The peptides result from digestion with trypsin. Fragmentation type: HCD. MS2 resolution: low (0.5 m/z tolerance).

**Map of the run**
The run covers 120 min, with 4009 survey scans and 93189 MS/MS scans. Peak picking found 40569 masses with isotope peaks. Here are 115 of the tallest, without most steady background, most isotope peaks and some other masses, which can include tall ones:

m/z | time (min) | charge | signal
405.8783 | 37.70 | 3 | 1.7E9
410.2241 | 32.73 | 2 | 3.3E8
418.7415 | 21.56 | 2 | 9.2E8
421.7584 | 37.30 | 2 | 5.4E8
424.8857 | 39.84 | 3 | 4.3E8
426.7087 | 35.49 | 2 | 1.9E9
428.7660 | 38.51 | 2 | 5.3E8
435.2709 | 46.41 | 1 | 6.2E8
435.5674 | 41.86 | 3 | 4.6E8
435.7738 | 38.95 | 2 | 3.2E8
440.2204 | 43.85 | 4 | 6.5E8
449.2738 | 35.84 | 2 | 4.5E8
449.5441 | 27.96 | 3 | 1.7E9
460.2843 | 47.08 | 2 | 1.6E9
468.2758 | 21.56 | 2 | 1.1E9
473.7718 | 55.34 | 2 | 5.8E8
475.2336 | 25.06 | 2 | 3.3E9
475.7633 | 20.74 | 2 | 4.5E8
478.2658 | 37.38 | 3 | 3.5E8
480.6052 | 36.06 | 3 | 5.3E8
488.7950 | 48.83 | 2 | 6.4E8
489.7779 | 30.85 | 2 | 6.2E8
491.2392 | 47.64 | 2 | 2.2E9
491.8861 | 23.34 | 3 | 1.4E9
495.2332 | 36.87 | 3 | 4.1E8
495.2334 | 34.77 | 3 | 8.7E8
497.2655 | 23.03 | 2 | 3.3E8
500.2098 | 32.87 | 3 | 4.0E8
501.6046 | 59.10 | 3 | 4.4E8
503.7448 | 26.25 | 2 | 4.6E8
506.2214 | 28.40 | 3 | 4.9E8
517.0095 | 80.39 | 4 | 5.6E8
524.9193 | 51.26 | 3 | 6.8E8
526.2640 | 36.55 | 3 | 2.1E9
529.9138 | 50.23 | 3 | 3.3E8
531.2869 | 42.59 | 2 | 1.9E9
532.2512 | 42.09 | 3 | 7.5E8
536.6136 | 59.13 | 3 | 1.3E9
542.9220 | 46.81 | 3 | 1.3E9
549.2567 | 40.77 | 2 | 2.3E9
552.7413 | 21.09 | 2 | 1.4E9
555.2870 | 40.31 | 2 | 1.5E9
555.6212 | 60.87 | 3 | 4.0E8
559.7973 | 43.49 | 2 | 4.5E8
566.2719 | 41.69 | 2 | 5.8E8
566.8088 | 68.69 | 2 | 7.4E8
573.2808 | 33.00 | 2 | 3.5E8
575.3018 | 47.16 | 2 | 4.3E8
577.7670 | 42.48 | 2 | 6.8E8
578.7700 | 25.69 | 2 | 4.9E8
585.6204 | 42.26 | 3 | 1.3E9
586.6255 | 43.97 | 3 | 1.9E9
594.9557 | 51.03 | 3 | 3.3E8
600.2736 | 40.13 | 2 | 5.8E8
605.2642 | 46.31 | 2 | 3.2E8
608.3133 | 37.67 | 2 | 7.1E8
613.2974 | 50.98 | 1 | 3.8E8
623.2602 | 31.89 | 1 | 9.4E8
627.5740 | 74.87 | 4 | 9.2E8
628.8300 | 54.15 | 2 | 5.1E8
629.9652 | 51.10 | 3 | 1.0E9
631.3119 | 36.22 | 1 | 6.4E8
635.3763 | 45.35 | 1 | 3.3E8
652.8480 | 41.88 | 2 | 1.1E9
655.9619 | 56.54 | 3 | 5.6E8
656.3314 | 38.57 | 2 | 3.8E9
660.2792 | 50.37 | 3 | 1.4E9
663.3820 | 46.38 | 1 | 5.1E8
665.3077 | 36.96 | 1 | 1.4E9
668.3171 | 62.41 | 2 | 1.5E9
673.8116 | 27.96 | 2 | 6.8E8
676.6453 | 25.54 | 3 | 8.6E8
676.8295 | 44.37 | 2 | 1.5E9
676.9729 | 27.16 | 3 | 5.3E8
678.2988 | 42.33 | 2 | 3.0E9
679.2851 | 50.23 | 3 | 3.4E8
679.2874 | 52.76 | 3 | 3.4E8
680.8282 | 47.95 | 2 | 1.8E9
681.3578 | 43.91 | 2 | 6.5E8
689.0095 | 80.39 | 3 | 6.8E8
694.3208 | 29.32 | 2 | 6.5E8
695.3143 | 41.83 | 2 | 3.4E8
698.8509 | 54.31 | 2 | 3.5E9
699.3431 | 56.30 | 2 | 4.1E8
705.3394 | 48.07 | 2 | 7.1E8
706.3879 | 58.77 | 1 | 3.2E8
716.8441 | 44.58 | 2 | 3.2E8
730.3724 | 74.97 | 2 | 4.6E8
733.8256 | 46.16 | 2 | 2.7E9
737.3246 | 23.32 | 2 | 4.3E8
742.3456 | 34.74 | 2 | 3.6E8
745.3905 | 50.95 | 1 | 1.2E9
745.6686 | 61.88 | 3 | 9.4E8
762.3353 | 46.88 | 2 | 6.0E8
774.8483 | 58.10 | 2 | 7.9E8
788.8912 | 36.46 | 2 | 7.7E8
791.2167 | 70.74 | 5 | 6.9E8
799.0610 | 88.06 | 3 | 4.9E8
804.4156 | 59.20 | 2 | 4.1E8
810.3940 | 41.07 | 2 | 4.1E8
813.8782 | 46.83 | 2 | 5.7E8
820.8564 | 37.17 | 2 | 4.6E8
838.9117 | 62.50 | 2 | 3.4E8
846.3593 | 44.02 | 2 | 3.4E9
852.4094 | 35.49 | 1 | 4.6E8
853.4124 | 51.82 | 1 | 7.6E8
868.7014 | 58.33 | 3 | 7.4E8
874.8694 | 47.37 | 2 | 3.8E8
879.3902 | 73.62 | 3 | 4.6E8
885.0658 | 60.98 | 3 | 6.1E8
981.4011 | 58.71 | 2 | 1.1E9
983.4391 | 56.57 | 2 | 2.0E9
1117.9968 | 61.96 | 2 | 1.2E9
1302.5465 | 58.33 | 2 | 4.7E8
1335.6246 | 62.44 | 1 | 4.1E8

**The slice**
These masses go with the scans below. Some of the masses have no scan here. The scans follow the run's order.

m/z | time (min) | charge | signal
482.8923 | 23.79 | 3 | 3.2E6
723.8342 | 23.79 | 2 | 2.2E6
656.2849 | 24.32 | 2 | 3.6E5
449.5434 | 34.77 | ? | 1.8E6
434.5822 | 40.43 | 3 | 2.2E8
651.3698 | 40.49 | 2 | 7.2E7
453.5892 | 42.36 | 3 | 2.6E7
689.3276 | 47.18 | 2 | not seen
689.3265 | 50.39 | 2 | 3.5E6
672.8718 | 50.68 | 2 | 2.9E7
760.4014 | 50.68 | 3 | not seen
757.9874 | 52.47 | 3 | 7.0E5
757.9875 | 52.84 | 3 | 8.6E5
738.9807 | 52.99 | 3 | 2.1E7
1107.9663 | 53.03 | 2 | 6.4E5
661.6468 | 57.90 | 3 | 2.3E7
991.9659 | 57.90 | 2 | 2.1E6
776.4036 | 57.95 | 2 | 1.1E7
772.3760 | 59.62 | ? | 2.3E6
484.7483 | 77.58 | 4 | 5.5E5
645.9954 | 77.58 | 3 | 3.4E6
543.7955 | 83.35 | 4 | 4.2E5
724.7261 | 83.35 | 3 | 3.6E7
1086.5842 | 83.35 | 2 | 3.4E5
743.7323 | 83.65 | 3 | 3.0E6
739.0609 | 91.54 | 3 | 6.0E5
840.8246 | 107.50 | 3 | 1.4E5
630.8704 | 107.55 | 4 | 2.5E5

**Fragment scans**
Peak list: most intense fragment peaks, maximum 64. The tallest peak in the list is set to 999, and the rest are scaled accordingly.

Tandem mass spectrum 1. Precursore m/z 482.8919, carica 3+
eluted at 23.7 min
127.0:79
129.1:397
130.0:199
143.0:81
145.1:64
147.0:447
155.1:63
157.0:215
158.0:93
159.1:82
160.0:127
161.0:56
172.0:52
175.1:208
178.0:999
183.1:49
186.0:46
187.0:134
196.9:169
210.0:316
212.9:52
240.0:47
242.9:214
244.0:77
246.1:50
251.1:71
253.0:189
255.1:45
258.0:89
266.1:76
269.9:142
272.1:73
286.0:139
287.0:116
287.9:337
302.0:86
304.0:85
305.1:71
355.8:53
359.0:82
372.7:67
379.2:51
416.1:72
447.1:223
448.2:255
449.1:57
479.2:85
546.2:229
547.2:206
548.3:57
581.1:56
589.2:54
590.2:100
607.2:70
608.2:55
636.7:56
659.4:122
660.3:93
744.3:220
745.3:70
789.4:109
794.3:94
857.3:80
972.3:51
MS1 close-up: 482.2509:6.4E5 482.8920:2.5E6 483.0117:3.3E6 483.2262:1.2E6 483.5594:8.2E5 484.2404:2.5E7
Best candidate: SSGGGEDIHQGFQK
Estimated probability: 0.99
Ion assignments:
129.1: y1-18
147.0: y1 or a2
157.0: b2-18
175.1: b2
372.7: y6^2
447.1: a6
479.2: y4
589.2: y5-18
590.2: b7
607.2: y5
636.7: y12^2
744.3: y6
745.3: y6 iso1
857.3: y7
972.3: y8

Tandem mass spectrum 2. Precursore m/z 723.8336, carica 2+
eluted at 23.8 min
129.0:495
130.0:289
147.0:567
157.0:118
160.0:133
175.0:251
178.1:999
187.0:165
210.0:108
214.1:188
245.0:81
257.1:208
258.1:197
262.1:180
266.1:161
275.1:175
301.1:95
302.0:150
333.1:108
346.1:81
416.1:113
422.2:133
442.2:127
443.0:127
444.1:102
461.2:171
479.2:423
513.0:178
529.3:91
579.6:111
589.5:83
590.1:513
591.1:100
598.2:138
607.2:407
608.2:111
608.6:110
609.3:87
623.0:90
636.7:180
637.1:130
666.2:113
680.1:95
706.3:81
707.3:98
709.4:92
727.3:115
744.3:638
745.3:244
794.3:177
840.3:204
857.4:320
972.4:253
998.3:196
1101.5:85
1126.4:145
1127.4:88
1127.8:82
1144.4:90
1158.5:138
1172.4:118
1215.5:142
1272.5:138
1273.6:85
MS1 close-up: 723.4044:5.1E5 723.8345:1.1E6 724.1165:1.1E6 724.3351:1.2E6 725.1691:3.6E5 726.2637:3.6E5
The same neutral mass as scan 1, in a different charge state and at about the same time. The peaks in common include that scan's b2, b7, y4, y5, y6, y7 and y8.
Best candidate: SSGGGEDIHQGFQK
Estimated probability: 0.99
Ion assignments:
129.0: y1-18
147.0: y1 or a2
157.0: b2-18
175.0: b2
214.1: b3-18
257.1: y2-18
275.1: y2
346.1: b5
422.2: y3
461.2: y4-18
479.2: y4
590.1: b7
591.1: b7 iso1
607.2: y5
608.2: y5 iso1
727.3: y6-17
744.3: y6
745.3: y6 iso1
840.3: b9
857.4: y7
972.4: y8
1101.5: y9
1144.4: a12
1158.5: y10
1172.4: b12
1215.5: y11
1272.5: y12
1273.6: y12 iso1

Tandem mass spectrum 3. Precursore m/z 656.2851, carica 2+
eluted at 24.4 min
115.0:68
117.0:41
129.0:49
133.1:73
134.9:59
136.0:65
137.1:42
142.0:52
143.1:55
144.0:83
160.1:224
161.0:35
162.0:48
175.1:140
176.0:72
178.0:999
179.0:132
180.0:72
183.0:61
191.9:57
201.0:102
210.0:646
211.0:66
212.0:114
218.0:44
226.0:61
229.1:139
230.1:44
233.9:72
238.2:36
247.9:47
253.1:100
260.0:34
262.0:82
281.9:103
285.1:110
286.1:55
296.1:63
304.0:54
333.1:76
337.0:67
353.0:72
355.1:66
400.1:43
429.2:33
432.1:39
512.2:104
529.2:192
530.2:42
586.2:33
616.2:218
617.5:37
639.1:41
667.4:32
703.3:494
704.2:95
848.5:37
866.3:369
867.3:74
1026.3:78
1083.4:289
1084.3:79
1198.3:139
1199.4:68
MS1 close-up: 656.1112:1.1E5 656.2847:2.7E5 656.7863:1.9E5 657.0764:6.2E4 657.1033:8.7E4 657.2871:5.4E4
Best candidate: LDGC[Carbamidomethyl]YSSPQER
Estimated probability: 0.99
Ion assignments:
136.0: immonium Y
175.1: y1
201.0: a2
212.0: b2-17
229.1: b2
304.0: y2
432.1: y3
512.2: y4-17
529.2: y4
530.2: y4 iso1
616.2: y5
703.3: y6
704.2: y6 iso1
866.3: y7
867.3: y7 iso1
1026.3: y8
1083.4: y9
1084.3: y9 iso1
1198.3: y10
1199.4: y10 iso1

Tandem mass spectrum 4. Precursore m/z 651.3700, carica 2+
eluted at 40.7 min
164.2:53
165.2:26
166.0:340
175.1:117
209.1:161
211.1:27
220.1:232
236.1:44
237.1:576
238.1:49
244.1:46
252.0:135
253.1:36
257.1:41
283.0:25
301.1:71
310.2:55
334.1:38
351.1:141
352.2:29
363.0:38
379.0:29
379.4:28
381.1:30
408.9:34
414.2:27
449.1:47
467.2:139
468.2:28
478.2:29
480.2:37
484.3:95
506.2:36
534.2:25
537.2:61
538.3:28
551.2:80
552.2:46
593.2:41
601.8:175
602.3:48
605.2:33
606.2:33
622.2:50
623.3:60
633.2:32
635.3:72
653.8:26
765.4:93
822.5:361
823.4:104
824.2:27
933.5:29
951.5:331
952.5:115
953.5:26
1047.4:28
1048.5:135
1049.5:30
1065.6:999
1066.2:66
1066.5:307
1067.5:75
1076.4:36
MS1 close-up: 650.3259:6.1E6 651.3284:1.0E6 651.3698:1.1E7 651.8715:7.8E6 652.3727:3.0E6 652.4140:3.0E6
Best candidate: VHNEGLPAPIVR
Estimated probability: 0.99
Ion assignments:
175.1: y1
209.1: a2
220.1: b2-17
237.1: b2
257.1: y2-17
334.1: b3-17
351.1: b3
352.2: b3 iso1
467.2: y4-17 or y9-18^2
480.2: b4
484.3: y4
537.2: b5
601.8: y11^2
633.2: b6-17
635.3: y6-17
765.4: y7
822.5: y8
823.4: y8 iso1
933.5: y9-18
951.5: y9
952.5: y9 iso1
1048.5: y10-17
1049.5: y10-17 iso1
1065.6: y10

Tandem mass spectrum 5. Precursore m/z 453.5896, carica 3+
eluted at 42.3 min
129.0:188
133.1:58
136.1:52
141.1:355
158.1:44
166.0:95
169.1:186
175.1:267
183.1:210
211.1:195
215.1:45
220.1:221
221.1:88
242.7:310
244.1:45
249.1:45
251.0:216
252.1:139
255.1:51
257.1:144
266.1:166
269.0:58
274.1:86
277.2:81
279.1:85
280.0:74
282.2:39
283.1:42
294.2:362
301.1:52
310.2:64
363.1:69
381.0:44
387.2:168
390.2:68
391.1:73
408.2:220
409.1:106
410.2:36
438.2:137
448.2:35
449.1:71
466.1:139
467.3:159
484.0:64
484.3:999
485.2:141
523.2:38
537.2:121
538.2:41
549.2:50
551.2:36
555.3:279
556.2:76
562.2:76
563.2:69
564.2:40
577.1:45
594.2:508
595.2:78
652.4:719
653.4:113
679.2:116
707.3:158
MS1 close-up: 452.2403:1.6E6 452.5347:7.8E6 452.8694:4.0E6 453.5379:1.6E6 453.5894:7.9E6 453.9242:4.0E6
Against scan 4, the neutral mass is about 57.02 Da heavier. Shared peaks include scan 4's y1 and y4. Shifted by that mass: that scan's b2 to 294.2, b3 to 408.2, b4 to 537.2, b5 to 594.2.
Best candidate: [Carbamidomethyl]-VHNEGLPAPIVR
Estimated probability: 0.55
Could also be: VH[Carbamidomethyl]NEGLPAPIVR (prob. 0.20)
These differ only in where the modification sits.
Ion assignments, assuming the first:
129.0: a1
158.1: y1-17
175.1: y1
242.7: y4^2
257.1: y2-17
266.1: a2
274.1: y2
294.2: b2
387.2: y3
390.2: b3-18
391.1: b3-17
408.2: b3
438.2: b8^2
467.3: y4-17 or y9-18^2
484.3: y4
485.2: y4 iso1
537.2: b4
538.2: b4 iso1
555.3: y5
556.2: y5 iso1
594.2: b5
595.2: b5 iso1
652.4: y6
653.4: y6 iso1
707.3: b6

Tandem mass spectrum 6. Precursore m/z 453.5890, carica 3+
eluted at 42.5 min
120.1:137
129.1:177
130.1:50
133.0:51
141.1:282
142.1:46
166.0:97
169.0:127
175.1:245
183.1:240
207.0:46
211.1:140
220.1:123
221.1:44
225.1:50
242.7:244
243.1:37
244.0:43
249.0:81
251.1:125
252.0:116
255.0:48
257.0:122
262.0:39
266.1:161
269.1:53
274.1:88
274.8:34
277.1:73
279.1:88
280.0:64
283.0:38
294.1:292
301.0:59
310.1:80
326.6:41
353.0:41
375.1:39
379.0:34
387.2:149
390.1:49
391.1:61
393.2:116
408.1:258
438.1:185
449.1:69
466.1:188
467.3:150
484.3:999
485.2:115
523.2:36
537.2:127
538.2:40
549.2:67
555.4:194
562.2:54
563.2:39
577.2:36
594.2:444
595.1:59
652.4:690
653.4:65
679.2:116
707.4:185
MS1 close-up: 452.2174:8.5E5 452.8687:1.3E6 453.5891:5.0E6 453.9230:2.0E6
Compared with scan 4, this peptide measures about 57.02 Da heavier. The peaks in common include that scan's y1 and y4. Shifted by that mass: scan 4's b2 to 294.1, b3 to 408.1, b4 to 537.2, b5 to 594.2.
Best candidate: [Carbamidomethyl]-VHNEGLPAPIVR
Estimated probability: 0.50
Could also be: VH[Carbamidomethyl]NEGLPAPIVR (prob. 0.20)
These differ only in where the modification sits.
Ion assignments, assuming the first:
129.1: a1
175.1: y1
242.7: y4^2
266.1: a2
274.1: y2
294.1: b2
387.2: y3
390.1: b3-18
391.1: b3-17
408.1: b3
438.1: b8^2
484.3: y4
485.2: y4 iso1
537.2: b4
538.2: b4 iso1
555.4: y5
577.2: b5-17
594.2: b5
595.1: b5 iso1
652.4: y6
653.4: y6 iso1
707.4: b6

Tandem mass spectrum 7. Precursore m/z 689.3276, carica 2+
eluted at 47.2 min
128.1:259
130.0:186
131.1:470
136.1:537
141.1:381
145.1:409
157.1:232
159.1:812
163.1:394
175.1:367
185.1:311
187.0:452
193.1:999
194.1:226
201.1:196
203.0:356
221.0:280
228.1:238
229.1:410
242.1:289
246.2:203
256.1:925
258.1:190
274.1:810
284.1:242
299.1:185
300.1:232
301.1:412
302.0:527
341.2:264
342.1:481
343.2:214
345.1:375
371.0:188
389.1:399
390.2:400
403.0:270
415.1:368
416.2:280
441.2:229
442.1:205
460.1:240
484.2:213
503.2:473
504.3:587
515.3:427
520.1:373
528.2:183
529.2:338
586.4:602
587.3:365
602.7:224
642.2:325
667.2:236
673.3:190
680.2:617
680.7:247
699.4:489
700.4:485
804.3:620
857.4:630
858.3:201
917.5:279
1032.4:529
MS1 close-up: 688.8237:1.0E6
Best candidate: QEMMAAWSPAVR with an M+1 precursor
Estimated probability: 0.99
Ion assignments:
157.1: y1-18
159.1: immonium W
175.1: y1
256.1: y2-18
258.1: b2
274.1: y2
345.1: y3
371.0: b3-18
389.1: b3
520.1: b4
529.2: y5
857.4: y8
858.3: y8 iso1
1032.4: b9

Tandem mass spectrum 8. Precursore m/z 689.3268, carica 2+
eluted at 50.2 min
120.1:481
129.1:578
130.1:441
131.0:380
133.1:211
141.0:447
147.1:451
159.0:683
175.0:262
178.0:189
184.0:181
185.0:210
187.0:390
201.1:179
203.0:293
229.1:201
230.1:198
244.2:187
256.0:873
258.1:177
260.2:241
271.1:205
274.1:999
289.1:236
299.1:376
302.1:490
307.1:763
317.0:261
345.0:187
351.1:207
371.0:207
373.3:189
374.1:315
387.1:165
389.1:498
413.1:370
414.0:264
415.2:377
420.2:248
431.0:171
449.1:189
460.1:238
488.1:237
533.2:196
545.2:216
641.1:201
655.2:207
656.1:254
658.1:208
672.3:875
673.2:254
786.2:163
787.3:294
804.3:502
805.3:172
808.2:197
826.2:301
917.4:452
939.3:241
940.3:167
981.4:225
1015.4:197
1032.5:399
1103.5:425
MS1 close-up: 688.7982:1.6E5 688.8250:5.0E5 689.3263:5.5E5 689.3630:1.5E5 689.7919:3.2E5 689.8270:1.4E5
Best candidate: QEMMAAWSPAVR with an M+1 precursor
Estimated probability: 0.50
Ion assignments:
159.0: immonium W
175.0: y1
258.1: b2
274.1: y2
345.0: y3
371.0: b3-18
389.1: b3
786.2: y7
917.4: b8-18
1015.4: b9-17
1032.5: b9
1103.5: b10

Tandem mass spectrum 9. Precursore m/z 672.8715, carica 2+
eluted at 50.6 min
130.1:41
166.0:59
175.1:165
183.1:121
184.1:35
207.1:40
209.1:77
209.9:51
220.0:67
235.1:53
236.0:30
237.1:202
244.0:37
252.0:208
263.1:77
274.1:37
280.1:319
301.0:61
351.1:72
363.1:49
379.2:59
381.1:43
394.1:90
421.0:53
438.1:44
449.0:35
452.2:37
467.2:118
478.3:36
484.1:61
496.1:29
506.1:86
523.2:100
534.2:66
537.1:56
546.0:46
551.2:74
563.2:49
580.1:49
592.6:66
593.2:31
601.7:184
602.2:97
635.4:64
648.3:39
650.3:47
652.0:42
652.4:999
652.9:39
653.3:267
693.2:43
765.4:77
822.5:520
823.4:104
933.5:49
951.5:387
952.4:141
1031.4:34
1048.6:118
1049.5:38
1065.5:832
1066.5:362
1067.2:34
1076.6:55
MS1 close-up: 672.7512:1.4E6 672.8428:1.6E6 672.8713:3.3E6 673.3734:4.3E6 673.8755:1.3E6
Compared with scan 4, this peptide measures about 43.00 Da heavier. Recurring here: that scan's y1, y4, y7, y8, y9, y10 and y11^2. Moved by the same mass: that scan's b2 to 280.1, b3 to 394.1, b4 to 523.2, b5 to 580.1.
Best candidate: [Carbamyl]-VHNEGLPAPIVR
Estimated probability: 0.85
Ion assignments:
175.1: y1
252.0: a2
274.1: y2
280.1: b2
394.1: b3
467.2: y4-17 or y9-18^2
484.1: y4
506.1: b4-17
523.2: b4
563.2: b5-17
580.1: b5
601.7: y11^2
635.4: y6-17
652.4: y6
693.2: b6
765.4: y7
822.5: y8
823.4: y8 iso1
933.5: y9-18
951.5: y9
952.4: y9 iso1
1048.6: y10-17
1049.5: y10-17 iso1
1065.5: y10
1066.5: y10 iso1

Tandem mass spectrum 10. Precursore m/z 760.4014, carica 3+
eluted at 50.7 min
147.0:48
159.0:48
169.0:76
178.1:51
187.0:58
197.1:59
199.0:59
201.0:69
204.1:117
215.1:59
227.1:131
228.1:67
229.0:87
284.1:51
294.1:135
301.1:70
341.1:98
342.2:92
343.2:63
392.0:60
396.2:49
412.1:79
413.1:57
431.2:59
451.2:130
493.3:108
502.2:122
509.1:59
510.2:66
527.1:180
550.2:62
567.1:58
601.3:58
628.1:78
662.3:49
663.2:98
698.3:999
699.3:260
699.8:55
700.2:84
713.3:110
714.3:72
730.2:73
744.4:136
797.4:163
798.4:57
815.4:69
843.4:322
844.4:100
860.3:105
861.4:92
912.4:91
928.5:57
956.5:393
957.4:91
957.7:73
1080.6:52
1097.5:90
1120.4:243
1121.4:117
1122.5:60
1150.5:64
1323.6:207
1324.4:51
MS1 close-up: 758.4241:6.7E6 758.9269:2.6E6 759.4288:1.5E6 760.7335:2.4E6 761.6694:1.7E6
Best candidate: GVHPGPQAVLPEGQDVPVAGAGAR
Estimated probability: 0.99
Ion assignments:
229.0: y2-17
294.1: b3
301.1: y7^2
431.2: y5
502.2: y6
527.1: b11^2 or b6-18
601.3: y7
662.3: y14^2
698.3: y8
699.3: y8 iso1
744.4: b8
797.4: y9
798.4: y9 iso1
815.4: a9
843.4: b9
844.4: b9 iso1
912.4: y10
928.5: a10
956.5: b10
957.4: b10 iso1
1097.5: y12
1323.6: y14
1324.4: y14 iso1

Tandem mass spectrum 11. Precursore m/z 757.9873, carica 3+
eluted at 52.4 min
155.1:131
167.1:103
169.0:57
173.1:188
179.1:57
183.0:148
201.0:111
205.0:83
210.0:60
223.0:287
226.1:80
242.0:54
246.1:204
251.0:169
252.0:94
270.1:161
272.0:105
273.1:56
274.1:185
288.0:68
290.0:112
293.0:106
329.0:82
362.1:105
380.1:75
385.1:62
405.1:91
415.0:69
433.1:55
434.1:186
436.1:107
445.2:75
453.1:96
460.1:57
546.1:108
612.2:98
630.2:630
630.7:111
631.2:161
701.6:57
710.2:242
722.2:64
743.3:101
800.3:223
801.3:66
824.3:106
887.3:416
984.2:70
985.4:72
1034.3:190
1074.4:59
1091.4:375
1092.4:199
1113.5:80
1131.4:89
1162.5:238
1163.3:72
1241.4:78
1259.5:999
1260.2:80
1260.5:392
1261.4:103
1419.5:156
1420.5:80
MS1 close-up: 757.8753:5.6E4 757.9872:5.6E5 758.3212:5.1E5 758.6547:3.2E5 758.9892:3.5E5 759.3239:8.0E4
Best candidate: EASYEC[Carbamidomethyl]LC[Carbamidomethyl]PAGFSGLH[Carbamidomethyl]C[Carbamidomethyl]EK
Estimated probability: 0.70
Ion assignments:
173.1: a2
183.0: b2-18
201.0: b2
226.1: b4^2
270.1: b3-18
288.0: b3
433.1: b4-18
436.1: y3
546.1: y9^2
612.2: y4-18
630.2: y4
630.7: y11^2
710.2: y12^2
722.2: b6-18
743.3: y5
800.3: y6
801.3: y6 iso1
887.3: y7
985.4: a8
1034.3: y8
1074.4: y9-17
1091.4: y9
1092.4: y9 iso1
1162.5: y10
1259.5: y11
1419.5: y12
1420.5: y12 iso1

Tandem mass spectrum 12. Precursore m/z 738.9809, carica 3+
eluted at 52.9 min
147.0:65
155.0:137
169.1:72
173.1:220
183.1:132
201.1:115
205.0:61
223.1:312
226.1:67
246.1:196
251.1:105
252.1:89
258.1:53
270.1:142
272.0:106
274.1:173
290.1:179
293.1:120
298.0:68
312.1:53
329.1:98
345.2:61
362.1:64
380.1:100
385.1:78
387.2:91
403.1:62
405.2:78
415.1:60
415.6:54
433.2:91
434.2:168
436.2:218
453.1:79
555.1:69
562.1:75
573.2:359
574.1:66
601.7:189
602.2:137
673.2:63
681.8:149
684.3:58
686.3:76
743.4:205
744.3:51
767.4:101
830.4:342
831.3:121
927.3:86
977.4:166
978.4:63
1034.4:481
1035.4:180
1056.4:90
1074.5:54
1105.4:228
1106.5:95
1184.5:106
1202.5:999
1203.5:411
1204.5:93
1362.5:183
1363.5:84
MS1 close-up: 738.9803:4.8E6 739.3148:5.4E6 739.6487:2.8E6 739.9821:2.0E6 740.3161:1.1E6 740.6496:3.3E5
Best candidate: EASYEC[Carbamidomethyl]LC[Carbamidomethyl]PAGFSGLHC[Carbamidomethyl]EK
Estimated probability: 0.99
Ion assignments:
147.0: y1
173.1: a2
183.1: b2-18
201.1: b2
226.1: b4^2
258.1: y2-18
270.1: b3-18
415.6: y7^2
433.2: b4-18
436.2: y3
555.1: y4-18
562.1: b5-18
573.2: y4
574.1: y4 iso1
601.7: y11^2
681.8: y12^2
684.3: b12-18^2
686.3: y5
743.4: y6
744.3: y6 iso1
830.4: y7
831.3: y7 iso1
977.4: y8
978.4: y8 iso1
1034.4: y9
1035.4: y9 iso1
1105.4: y10
1106.5: y10 iso1
1184.5: y11-18
1202.5: y11
1203.5: y11 iso1
1362.5: y12
1363.5: y12 iso1

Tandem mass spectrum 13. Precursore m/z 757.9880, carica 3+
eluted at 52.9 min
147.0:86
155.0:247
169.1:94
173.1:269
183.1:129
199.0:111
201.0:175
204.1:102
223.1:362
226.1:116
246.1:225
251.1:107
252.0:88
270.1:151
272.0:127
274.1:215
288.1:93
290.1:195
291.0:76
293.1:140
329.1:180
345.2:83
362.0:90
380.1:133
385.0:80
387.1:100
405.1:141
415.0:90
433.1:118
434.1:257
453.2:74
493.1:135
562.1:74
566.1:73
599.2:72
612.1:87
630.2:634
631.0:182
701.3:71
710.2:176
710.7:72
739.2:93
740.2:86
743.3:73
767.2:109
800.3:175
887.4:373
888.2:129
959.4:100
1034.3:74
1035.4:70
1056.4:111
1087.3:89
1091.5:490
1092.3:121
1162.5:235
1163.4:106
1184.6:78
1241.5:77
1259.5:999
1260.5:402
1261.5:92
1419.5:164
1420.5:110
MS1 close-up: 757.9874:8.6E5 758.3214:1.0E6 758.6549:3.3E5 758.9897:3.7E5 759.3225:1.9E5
Against scan 12, the neutral mass is about 57.02 Da heavier. Shared peaks include that scan's b2 and y1. Shifted by that mass: that scan's y3 to 493.1, y4 to 630.2, y5 to 743.3, y6 to 800.3, y7 to 887.4.
Best candidate: EASYEC[Carbamidomethyl]LC[Carbamidomethyl]PAGFSGLHC[Carbamidomethyl]E[Carbamidomethyl]K
Estimated probability: 0.60
Could also be: EASYEC[Carbamidomethyl]LC[Carbamidomethyl]PAGFSGLH[Carbamidomethyl]C[Carbamidomethyl]EK (prob. 0.10); EASYEC[Carbamidomethyl]LC[Carbamidomethyl]PAGFSGLHC[Carbamidomethyl]EK[Carbamidomethyl] (prob. 0.05)
These differ only in where the modification sits.
Ion assignments, assuming the first:
147.0: y1
173.1: a2
183.1: b2-18
201.0: b2
270.1: b3-18
288.1: b3
433.1: b4-18
493.1: y3
562.1: b5-18
612.1: y4-18
630.2: y4
701.3: y12-18^2
710.2: y12^2
743.3: y5
767.2: y13^2
800.3: y6
887.4: y7
888.2: y7 iso1
1034.3: y8
1091.5: y9
1092.3: y9 iso1
1162.5: y10
1241.5: y11-18
1259.5: y11
1260.5: y11 iso1
1419.5: y12
1420.5: y12 iso1

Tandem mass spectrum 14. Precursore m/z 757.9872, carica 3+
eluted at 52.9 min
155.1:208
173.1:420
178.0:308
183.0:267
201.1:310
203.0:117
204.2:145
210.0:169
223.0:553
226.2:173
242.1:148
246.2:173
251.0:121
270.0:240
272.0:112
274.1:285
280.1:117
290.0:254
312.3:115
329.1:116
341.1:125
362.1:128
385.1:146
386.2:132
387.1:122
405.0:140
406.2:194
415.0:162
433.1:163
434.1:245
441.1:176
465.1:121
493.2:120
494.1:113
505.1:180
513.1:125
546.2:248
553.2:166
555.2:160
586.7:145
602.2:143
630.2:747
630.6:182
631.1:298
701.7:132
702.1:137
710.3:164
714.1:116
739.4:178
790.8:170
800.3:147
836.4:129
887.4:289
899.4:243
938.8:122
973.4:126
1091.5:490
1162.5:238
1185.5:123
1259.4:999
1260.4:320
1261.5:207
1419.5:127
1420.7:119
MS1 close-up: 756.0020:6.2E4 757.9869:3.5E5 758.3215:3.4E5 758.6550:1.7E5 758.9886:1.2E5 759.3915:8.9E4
Best candidate: EASYEC[Carbamidomethyl]LC[Carbamidomethyl]PAGFSGLHC[Carbamidomethyl]E[Carbamidomethyl]K
Estimated probability: 0.40
Could also be: EASYEC[Carbamidomethyl]LC[Carbamidomethyl]PAGFSGLHC[Carbamidomethyl]EK[Carbamidomethyl] (prob. 0.30)
These differ only in where the modification sits.
Ion assignments, assuming the first:
173.1: a2
183.0: b2-18
201.1: b2
270.0: b3-18
433.1: b4-18
493.2: y3
546.2: y9^2
630.2: y4
710.3: y12^2
800.3: y6
887.4: y7
1091.5: y9
1162.5: y10
1259.4: y11
1260.4: y11 iso1
1419.5: y12

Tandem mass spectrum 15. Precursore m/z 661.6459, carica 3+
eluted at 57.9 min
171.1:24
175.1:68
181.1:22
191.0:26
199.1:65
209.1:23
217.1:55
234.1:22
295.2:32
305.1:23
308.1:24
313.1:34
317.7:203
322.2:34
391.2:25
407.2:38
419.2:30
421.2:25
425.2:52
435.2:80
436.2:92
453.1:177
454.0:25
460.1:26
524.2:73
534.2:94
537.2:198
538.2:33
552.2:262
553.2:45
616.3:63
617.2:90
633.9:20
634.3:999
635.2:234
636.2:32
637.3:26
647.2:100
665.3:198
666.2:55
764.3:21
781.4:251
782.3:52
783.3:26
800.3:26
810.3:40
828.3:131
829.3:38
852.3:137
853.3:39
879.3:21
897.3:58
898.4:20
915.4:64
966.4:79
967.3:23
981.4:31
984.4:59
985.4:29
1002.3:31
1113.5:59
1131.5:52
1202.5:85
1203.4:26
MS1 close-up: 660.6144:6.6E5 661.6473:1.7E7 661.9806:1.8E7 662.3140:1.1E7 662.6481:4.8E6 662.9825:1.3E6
Best candidate: EDAHVLYSSEAFPTNFR
Estimated probability: 0.99
Ion assignments:
175.1: y1
217.1: a2
305.1: y2-17
317.7: y5^2
322.2: y2
391.2: y6^2
419.2: y3-17
425.2: a4
435.2: b4-18
436.2: y3
453.1: b4
454.0: b4 iso1
524.2: a5
534.2: b5-18
537.2: y4
538.2: y4 iso1
552.2: b5
553.2: b5 iso1
616.3: y5-18
617.2: y5-17
634.3: y5
635.2: y5 iso1
647.2: b6-18
665.3: b6
764.3: y6-17
781.4: y6
782.3: y6 iso1
800.3: a7
810.3: b7-18
828.3: b7
829.3: b7 iso1
852.3: y7
853.3: y7 iso1
897.3: b8-18
898.4: b8-18 iso1
915.4: b8
981.4: y8
984.4: b9-18
985.4: b9-18 iso1
1002.3: b9
1113.5: b10-18
1131.5: b10
1202.5: b11
1203.4: b11 iso1

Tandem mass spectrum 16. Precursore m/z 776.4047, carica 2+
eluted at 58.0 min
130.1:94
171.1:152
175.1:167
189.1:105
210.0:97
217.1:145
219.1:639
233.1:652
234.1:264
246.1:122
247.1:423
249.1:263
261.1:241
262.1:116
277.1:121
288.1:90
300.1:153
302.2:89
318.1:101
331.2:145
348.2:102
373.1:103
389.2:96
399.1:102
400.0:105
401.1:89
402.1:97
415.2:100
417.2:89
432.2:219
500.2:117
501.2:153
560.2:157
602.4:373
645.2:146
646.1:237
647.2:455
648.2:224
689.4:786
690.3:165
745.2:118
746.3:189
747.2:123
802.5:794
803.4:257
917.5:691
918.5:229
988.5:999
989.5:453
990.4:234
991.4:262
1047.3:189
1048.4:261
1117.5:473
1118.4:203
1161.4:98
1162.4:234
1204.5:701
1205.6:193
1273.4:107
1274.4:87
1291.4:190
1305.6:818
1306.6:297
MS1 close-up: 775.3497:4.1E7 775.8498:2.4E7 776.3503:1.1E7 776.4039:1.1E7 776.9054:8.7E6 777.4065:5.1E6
Best candidate: VFTSEADLSGITGVR
Estimated probability: 0.99
Ion assignments:
175.1: y1
219.1: a2
247.1: b2
331.2: y3
348.2: b3
415.2: y4-17
417.2: b4-18
432.2: y4
602.4: y6
689.4: y7
690.3: y7 iso1
802.5: y8
803.4: y8 iso1
917.5: y9
918.5: y9 iso1
988.5: y10
989.5: y10 iso1
1117.5: y11
1118.4: y11 iso1
1204.5: y12
1205.6: y12 iso1
1305.6: y13
1306.6: y13 iso1

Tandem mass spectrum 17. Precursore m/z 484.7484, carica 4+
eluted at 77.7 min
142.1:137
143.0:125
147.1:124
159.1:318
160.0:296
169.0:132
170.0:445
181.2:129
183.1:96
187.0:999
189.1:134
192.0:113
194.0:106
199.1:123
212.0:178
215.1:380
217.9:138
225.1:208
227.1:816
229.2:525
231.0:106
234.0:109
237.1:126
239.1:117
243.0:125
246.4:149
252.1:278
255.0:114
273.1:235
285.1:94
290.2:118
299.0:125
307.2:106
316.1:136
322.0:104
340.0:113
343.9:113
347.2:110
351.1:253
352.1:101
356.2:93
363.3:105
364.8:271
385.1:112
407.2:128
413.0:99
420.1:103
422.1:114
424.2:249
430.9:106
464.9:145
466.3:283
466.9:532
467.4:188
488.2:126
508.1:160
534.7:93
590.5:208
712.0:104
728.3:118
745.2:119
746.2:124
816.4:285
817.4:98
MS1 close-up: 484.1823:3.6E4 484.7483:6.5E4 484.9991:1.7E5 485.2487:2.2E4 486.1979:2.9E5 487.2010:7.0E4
Best candidate: DVIWELLNHAQEHFGK
Estimated probability: 0.99
Ion assignments:
147.1: y1
159.1: immonium W
187.0: a2
215.1: b2
351.1: y3
488.2: y4
712.0: y12^2
745.2: y6
816.4: y7
817.4: y7 iso1

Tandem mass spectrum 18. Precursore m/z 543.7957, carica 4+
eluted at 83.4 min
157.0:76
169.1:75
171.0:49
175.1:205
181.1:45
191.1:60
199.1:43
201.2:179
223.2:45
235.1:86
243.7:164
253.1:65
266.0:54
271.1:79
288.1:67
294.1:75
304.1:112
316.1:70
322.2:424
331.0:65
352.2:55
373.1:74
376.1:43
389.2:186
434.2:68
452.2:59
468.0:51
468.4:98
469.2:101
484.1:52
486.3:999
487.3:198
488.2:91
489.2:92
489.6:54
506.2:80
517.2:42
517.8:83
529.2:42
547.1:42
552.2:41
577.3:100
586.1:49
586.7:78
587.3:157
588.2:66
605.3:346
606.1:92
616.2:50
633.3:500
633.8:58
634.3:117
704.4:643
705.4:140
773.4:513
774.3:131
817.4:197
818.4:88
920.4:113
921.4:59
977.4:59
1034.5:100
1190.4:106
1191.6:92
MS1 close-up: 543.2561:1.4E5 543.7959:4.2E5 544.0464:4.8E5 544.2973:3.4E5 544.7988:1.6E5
Best candidate: ALHPSVPAFGGSSFLAFPTLR
Estimated probability: 0.99
Ion assignments:
175.1: y1
243.7: y4^2
271.1: y2-17
288.1: y2
294.1: a3
304.1: b3-18
322.2: b3
389.2: y3
469.2: y4-17
486.3: y4
487.3: y4 iso1
489.2: b10^2
506.2: b5
517.8: b11^2
577.3: a6
587.3: b6-18
588.2: b6-18 iso1
605.3: b6
606.1: b6 iso1
616.2: y5-17
633.3: y5
704.4: y6
705.4: y6 iso1
773.4: b8
774.3: b8 iso1
817.4: y7
818.4: y7 iso1
920.4: b9
921.4: b9 iso1
977.4: b10
1034.5: b11

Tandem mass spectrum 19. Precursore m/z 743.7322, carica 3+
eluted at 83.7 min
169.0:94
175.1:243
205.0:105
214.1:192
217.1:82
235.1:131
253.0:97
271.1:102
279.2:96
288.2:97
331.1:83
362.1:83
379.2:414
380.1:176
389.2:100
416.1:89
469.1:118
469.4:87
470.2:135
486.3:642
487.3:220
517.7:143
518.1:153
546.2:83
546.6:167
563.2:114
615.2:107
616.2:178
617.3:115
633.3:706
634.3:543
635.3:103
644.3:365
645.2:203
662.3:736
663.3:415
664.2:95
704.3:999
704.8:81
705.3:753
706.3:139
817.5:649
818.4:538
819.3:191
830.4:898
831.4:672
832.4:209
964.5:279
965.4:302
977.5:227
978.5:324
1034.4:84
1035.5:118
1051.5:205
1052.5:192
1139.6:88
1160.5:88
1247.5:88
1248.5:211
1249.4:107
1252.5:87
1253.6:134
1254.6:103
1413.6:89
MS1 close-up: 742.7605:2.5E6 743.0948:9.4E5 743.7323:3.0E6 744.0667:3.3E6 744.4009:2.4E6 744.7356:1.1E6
Best candidate: ALH[Carbamidomethyl]PSVPAFGGSSFLAFPTLR
Estimated probability: 0.35
Could also be: [Carbamidomethyl]-ALHPSVPAFGGSSFLAFPTLR (prob. 0.35)
These differ only in where the modification sits.
Ion assignments, assuming the first:
175.1: y1
288.2: y2
379.2: b3
389.2: y3
486.3: y4
487.3: y4 iso1
518.1: b10^2
546.6: b11^2
563.2: b5
615.2: y5-18
633.3: y5
644.3: b6-18
645.2: b6-18 iso1
662.3: b6
663.3: b6 iso1
704.3: y6
817.5: y7
830.4: b8
964.5: y8
977.5: b9
1034.4: b10
1051.5: y9
1160.5: b12-18
1247.5: b13-18
1252.5: y12

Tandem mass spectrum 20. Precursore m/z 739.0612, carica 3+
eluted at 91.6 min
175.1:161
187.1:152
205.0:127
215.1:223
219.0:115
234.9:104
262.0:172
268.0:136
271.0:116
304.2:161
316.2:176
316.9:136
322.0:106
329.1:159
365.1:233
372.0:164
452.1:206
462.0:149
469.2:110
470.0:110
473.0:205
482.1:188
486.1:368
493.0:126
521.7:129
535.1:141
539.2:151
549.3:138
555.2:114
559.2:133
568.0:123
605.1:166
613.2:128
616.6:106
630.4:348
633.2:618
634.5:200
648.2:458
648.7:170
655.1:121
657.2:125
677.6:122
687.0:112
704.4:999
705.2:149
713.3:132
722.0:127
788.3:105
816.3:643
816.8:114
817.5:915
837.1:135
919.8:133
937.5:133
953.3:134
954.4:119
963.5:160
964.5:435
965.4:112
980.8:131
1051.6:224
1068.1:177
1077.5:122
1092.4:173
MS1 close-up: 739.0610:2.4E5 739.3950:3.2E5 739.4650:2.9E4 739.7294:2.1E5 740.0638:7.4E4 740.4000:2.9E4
Against scan 18, the neutral mass is about 43.01 Da heavier. Recurring here: that scan's y1, y4, y5, y6 and y7. Shifted by that mass: that scan's b3 to 365.1, b5 to 549.3, b6 to 648.2, b8 to 816.3, b9 to 963.5.
Best candidate: [Carbamyl]-ALHPSVPAFGGSSFLAFPTLR
Estimated probability: 0.55
Ion assignments:
175.1: y1
365.1: b3
469.2: y4-17
486.1: y4
539.2: b11^2
549.3: b5
633.2: y5
648.2: b6
704.4: y6
705.2: y6 iso1
816.3: b8
817.5: y7
963.5: b9
964.5: y8
965.4: y8 iso1
1051.6: y9
1077.5: b11

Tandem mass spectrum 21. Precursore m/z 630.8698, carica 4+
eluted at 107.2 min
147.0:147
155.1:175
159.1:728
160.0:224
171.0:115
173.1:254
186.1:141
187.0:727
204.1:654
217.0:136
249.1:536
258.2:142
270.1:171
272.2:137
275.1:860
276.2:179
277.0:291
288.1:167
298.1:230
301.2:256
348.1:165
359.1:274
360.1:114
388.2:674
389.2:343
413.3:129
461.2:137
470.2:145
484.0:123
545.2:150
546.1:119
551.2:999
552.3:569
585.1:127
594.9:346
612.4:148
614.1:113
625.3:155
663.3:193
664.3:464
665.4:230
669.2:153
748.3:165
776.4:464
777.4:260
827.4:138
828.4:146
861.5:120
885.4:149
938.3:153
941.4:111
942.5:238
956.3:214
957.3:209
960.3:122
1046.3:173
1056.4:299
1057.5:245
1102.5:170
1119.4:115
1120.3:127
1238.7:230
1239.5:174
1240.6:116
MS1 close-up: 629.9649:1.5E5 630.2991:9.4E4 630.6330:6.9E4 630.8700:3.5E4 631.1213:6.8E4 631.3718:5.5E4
Best candidate: FDRPFLIAVVLKDTQSIIFLGK
Estimated probability: 0.90
Ion assignments:
147.0: y1
159.1: y3^2
186.1: y2-18
187.0: y2-17
204.1: y2
625.3: y11^2
663.3: b5
669.2: y18^3
776.4: b6
861.5: a7
942.5: b8-18
960.3: b8
1102.5: b19^2

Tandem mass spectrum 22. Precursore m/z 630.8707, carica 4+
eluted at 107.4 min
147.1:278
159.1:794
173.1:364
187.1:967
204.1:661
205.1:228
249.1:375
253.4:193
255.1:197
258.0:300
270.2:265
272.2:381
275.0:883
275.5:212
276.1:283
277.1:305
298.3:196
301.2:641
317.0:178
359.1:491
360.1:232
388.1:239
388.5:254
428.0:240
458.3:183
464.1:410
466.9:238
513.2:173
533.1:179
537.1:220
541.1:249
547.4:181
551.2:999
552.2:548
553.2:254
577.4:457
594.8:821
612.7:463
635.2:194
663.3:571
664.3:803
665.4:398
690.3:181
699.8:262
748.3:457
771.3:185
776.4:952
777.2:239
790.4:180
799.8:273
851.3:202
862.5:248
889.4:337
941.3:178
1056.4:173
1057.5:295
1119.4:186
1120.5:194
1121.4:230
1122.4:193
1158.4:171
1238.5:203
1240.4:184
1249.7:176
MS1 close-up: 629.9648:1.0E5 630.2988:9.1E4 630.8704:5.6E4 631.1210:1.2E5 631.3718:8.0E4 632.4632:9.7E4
The same precursor as scan 21 and at about the same time. The peaks in common include scan 21's b5, b6, y1, y2 and y3^2.
Best candidate: FDRPFLIAVVLKDTQSIIFLGK
Estimated probability: 0.99
Ion assignments:
147.1: y1
159.1: y3^2
204.1: y2
317.0: y3
464.1: y4
577.4: y5
663.3: b5
690.3: y6
776.4: b6
777.2: b6 iso1
889.4: b7
1249.7: y11

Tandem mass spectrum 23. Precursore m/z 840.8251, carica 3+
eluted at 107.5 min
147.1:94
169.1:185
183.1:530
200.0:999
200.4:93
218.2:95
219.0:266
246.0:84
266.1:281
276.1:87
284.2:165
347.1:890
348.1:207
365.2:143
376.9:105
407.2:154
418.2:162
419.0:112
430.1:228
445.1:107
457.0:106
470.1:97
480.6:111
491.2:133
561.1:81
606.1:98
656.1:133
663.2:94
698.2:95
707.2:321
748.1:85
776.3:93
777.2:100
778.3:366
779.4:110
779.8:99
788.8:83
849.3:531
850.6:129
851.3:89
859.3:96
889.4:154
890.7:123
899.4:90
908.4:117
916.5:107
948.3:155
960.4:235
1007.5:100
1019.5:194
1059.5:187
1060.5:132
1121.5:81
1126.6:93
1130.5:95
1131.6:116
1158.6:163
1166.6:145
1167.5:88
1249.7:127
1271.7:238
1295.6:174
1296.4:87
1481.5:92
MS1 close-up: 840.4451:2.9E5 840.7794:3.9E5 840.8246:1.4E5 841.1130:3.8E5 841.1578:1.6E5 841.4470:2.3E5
The same neutral mass as scan 22, in a different charge state and at about the same time. Recurring here: that scan's b5, b6, b7, y1 and y11.
Best candidate: FDRPFLIAVVLKDTQSIIFLGK
Estimated probability: 0.90
Ion assignments:
147.1: y1
445.1: b7^2
663.2: b5
776.3: b6
889.4: b7
916.5: b16^2
960.4: b8
1059.5: b9
1060.5: b9 iso1
1121.5: y10
1158.6: b10
1249.7: y11
1271.7: b11

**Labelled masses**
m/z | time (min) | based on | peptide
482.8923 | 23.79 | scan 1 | SSGGGEDIHQGFQK
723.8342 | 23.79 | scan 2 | SSGGGEDIHQGFQK
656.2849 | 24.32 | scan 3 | LDGC[Carbamidomethyl]YSSPQER
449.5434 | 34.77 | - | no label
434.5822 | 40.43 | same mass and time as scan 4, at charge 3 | VHNEGLPAPIVR
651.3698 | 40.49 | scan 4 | VHNEGLPAPIVR
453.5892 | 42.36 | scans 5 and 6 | [Carbamidomethyl]-VHNEGLPAPIVR (uncertain)
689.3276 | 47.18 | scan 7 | QEMMAAWSPAVR with an M+1 precursor
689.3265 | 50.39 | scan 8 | QEMMAAWSPAVR with an M+1 precursor (uncertain)
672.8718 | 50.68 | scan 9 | [Carbamyl]-VHNEGLPAPIVR
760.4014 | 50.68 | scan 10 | GVHPGPQAVLPEGQDVPVAGAGAR
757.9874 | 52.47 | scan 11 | EASYEC[Carbamidomethyl]LC[Carbamidomethyl]PAGFSGLH[Carbamidomethyl]C[Carbamidomethyl]EK (uncertain)
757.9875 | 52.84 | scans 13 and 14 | EASYEC[Carbamidomethyl]LC[Carbamidomethyl]PAGFSGLHC[Carbamidomethyl]E[Carbamidomethyl]K (uncertain)
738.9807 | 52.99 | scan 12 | EASYEC[Carbamidomethyl]LC[Carbamidomethyl]PAGFSGLHC[Carbamidomethyl]EK
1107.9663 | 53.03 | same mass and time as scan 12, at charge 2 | EASYEC[Carbamidomethyl]LC[Carbamidomethyl]PAGFSGLHC[Carbamidomethyl]EK
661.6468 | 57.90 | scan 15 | EDAHVLYSSEAFPTNFR
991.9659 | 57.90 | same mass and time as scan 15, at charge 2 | EDAHVLYSSEAFPTNFR
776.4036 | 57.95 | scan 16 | VFTSEADLSGITGVR
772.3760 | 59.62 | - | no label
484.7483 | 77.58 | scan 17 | DVIWELLNHAQEHFGK
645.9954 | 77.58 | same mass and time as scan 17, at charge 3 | DVIWELLNHAQEHFGK
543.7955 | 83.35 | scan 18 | ALHPSVPAFGGSSFLAFPTLR
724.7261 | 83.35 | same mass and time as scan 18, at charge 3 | ALHPSVPAFGGSSFLAFPTLR
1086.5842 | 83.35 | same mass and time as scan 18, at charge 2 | ALHPSVPAFGGSSFLAFPTLR
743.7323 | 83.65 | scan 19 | ALH[Carbamidomethyl]PSVPAFGGSSFLAFPTLR (only a guess)
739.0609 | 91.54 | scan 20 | [Carbamyl]-ALHPSVPAFGGSSFLAFPTLR (uncertain)
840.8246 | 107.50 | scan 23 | FDRPFLIAVVLKDTQSIIFLGK
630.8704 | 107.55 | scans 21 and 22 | FDRPFLIAVVLKDTQSIIFLGK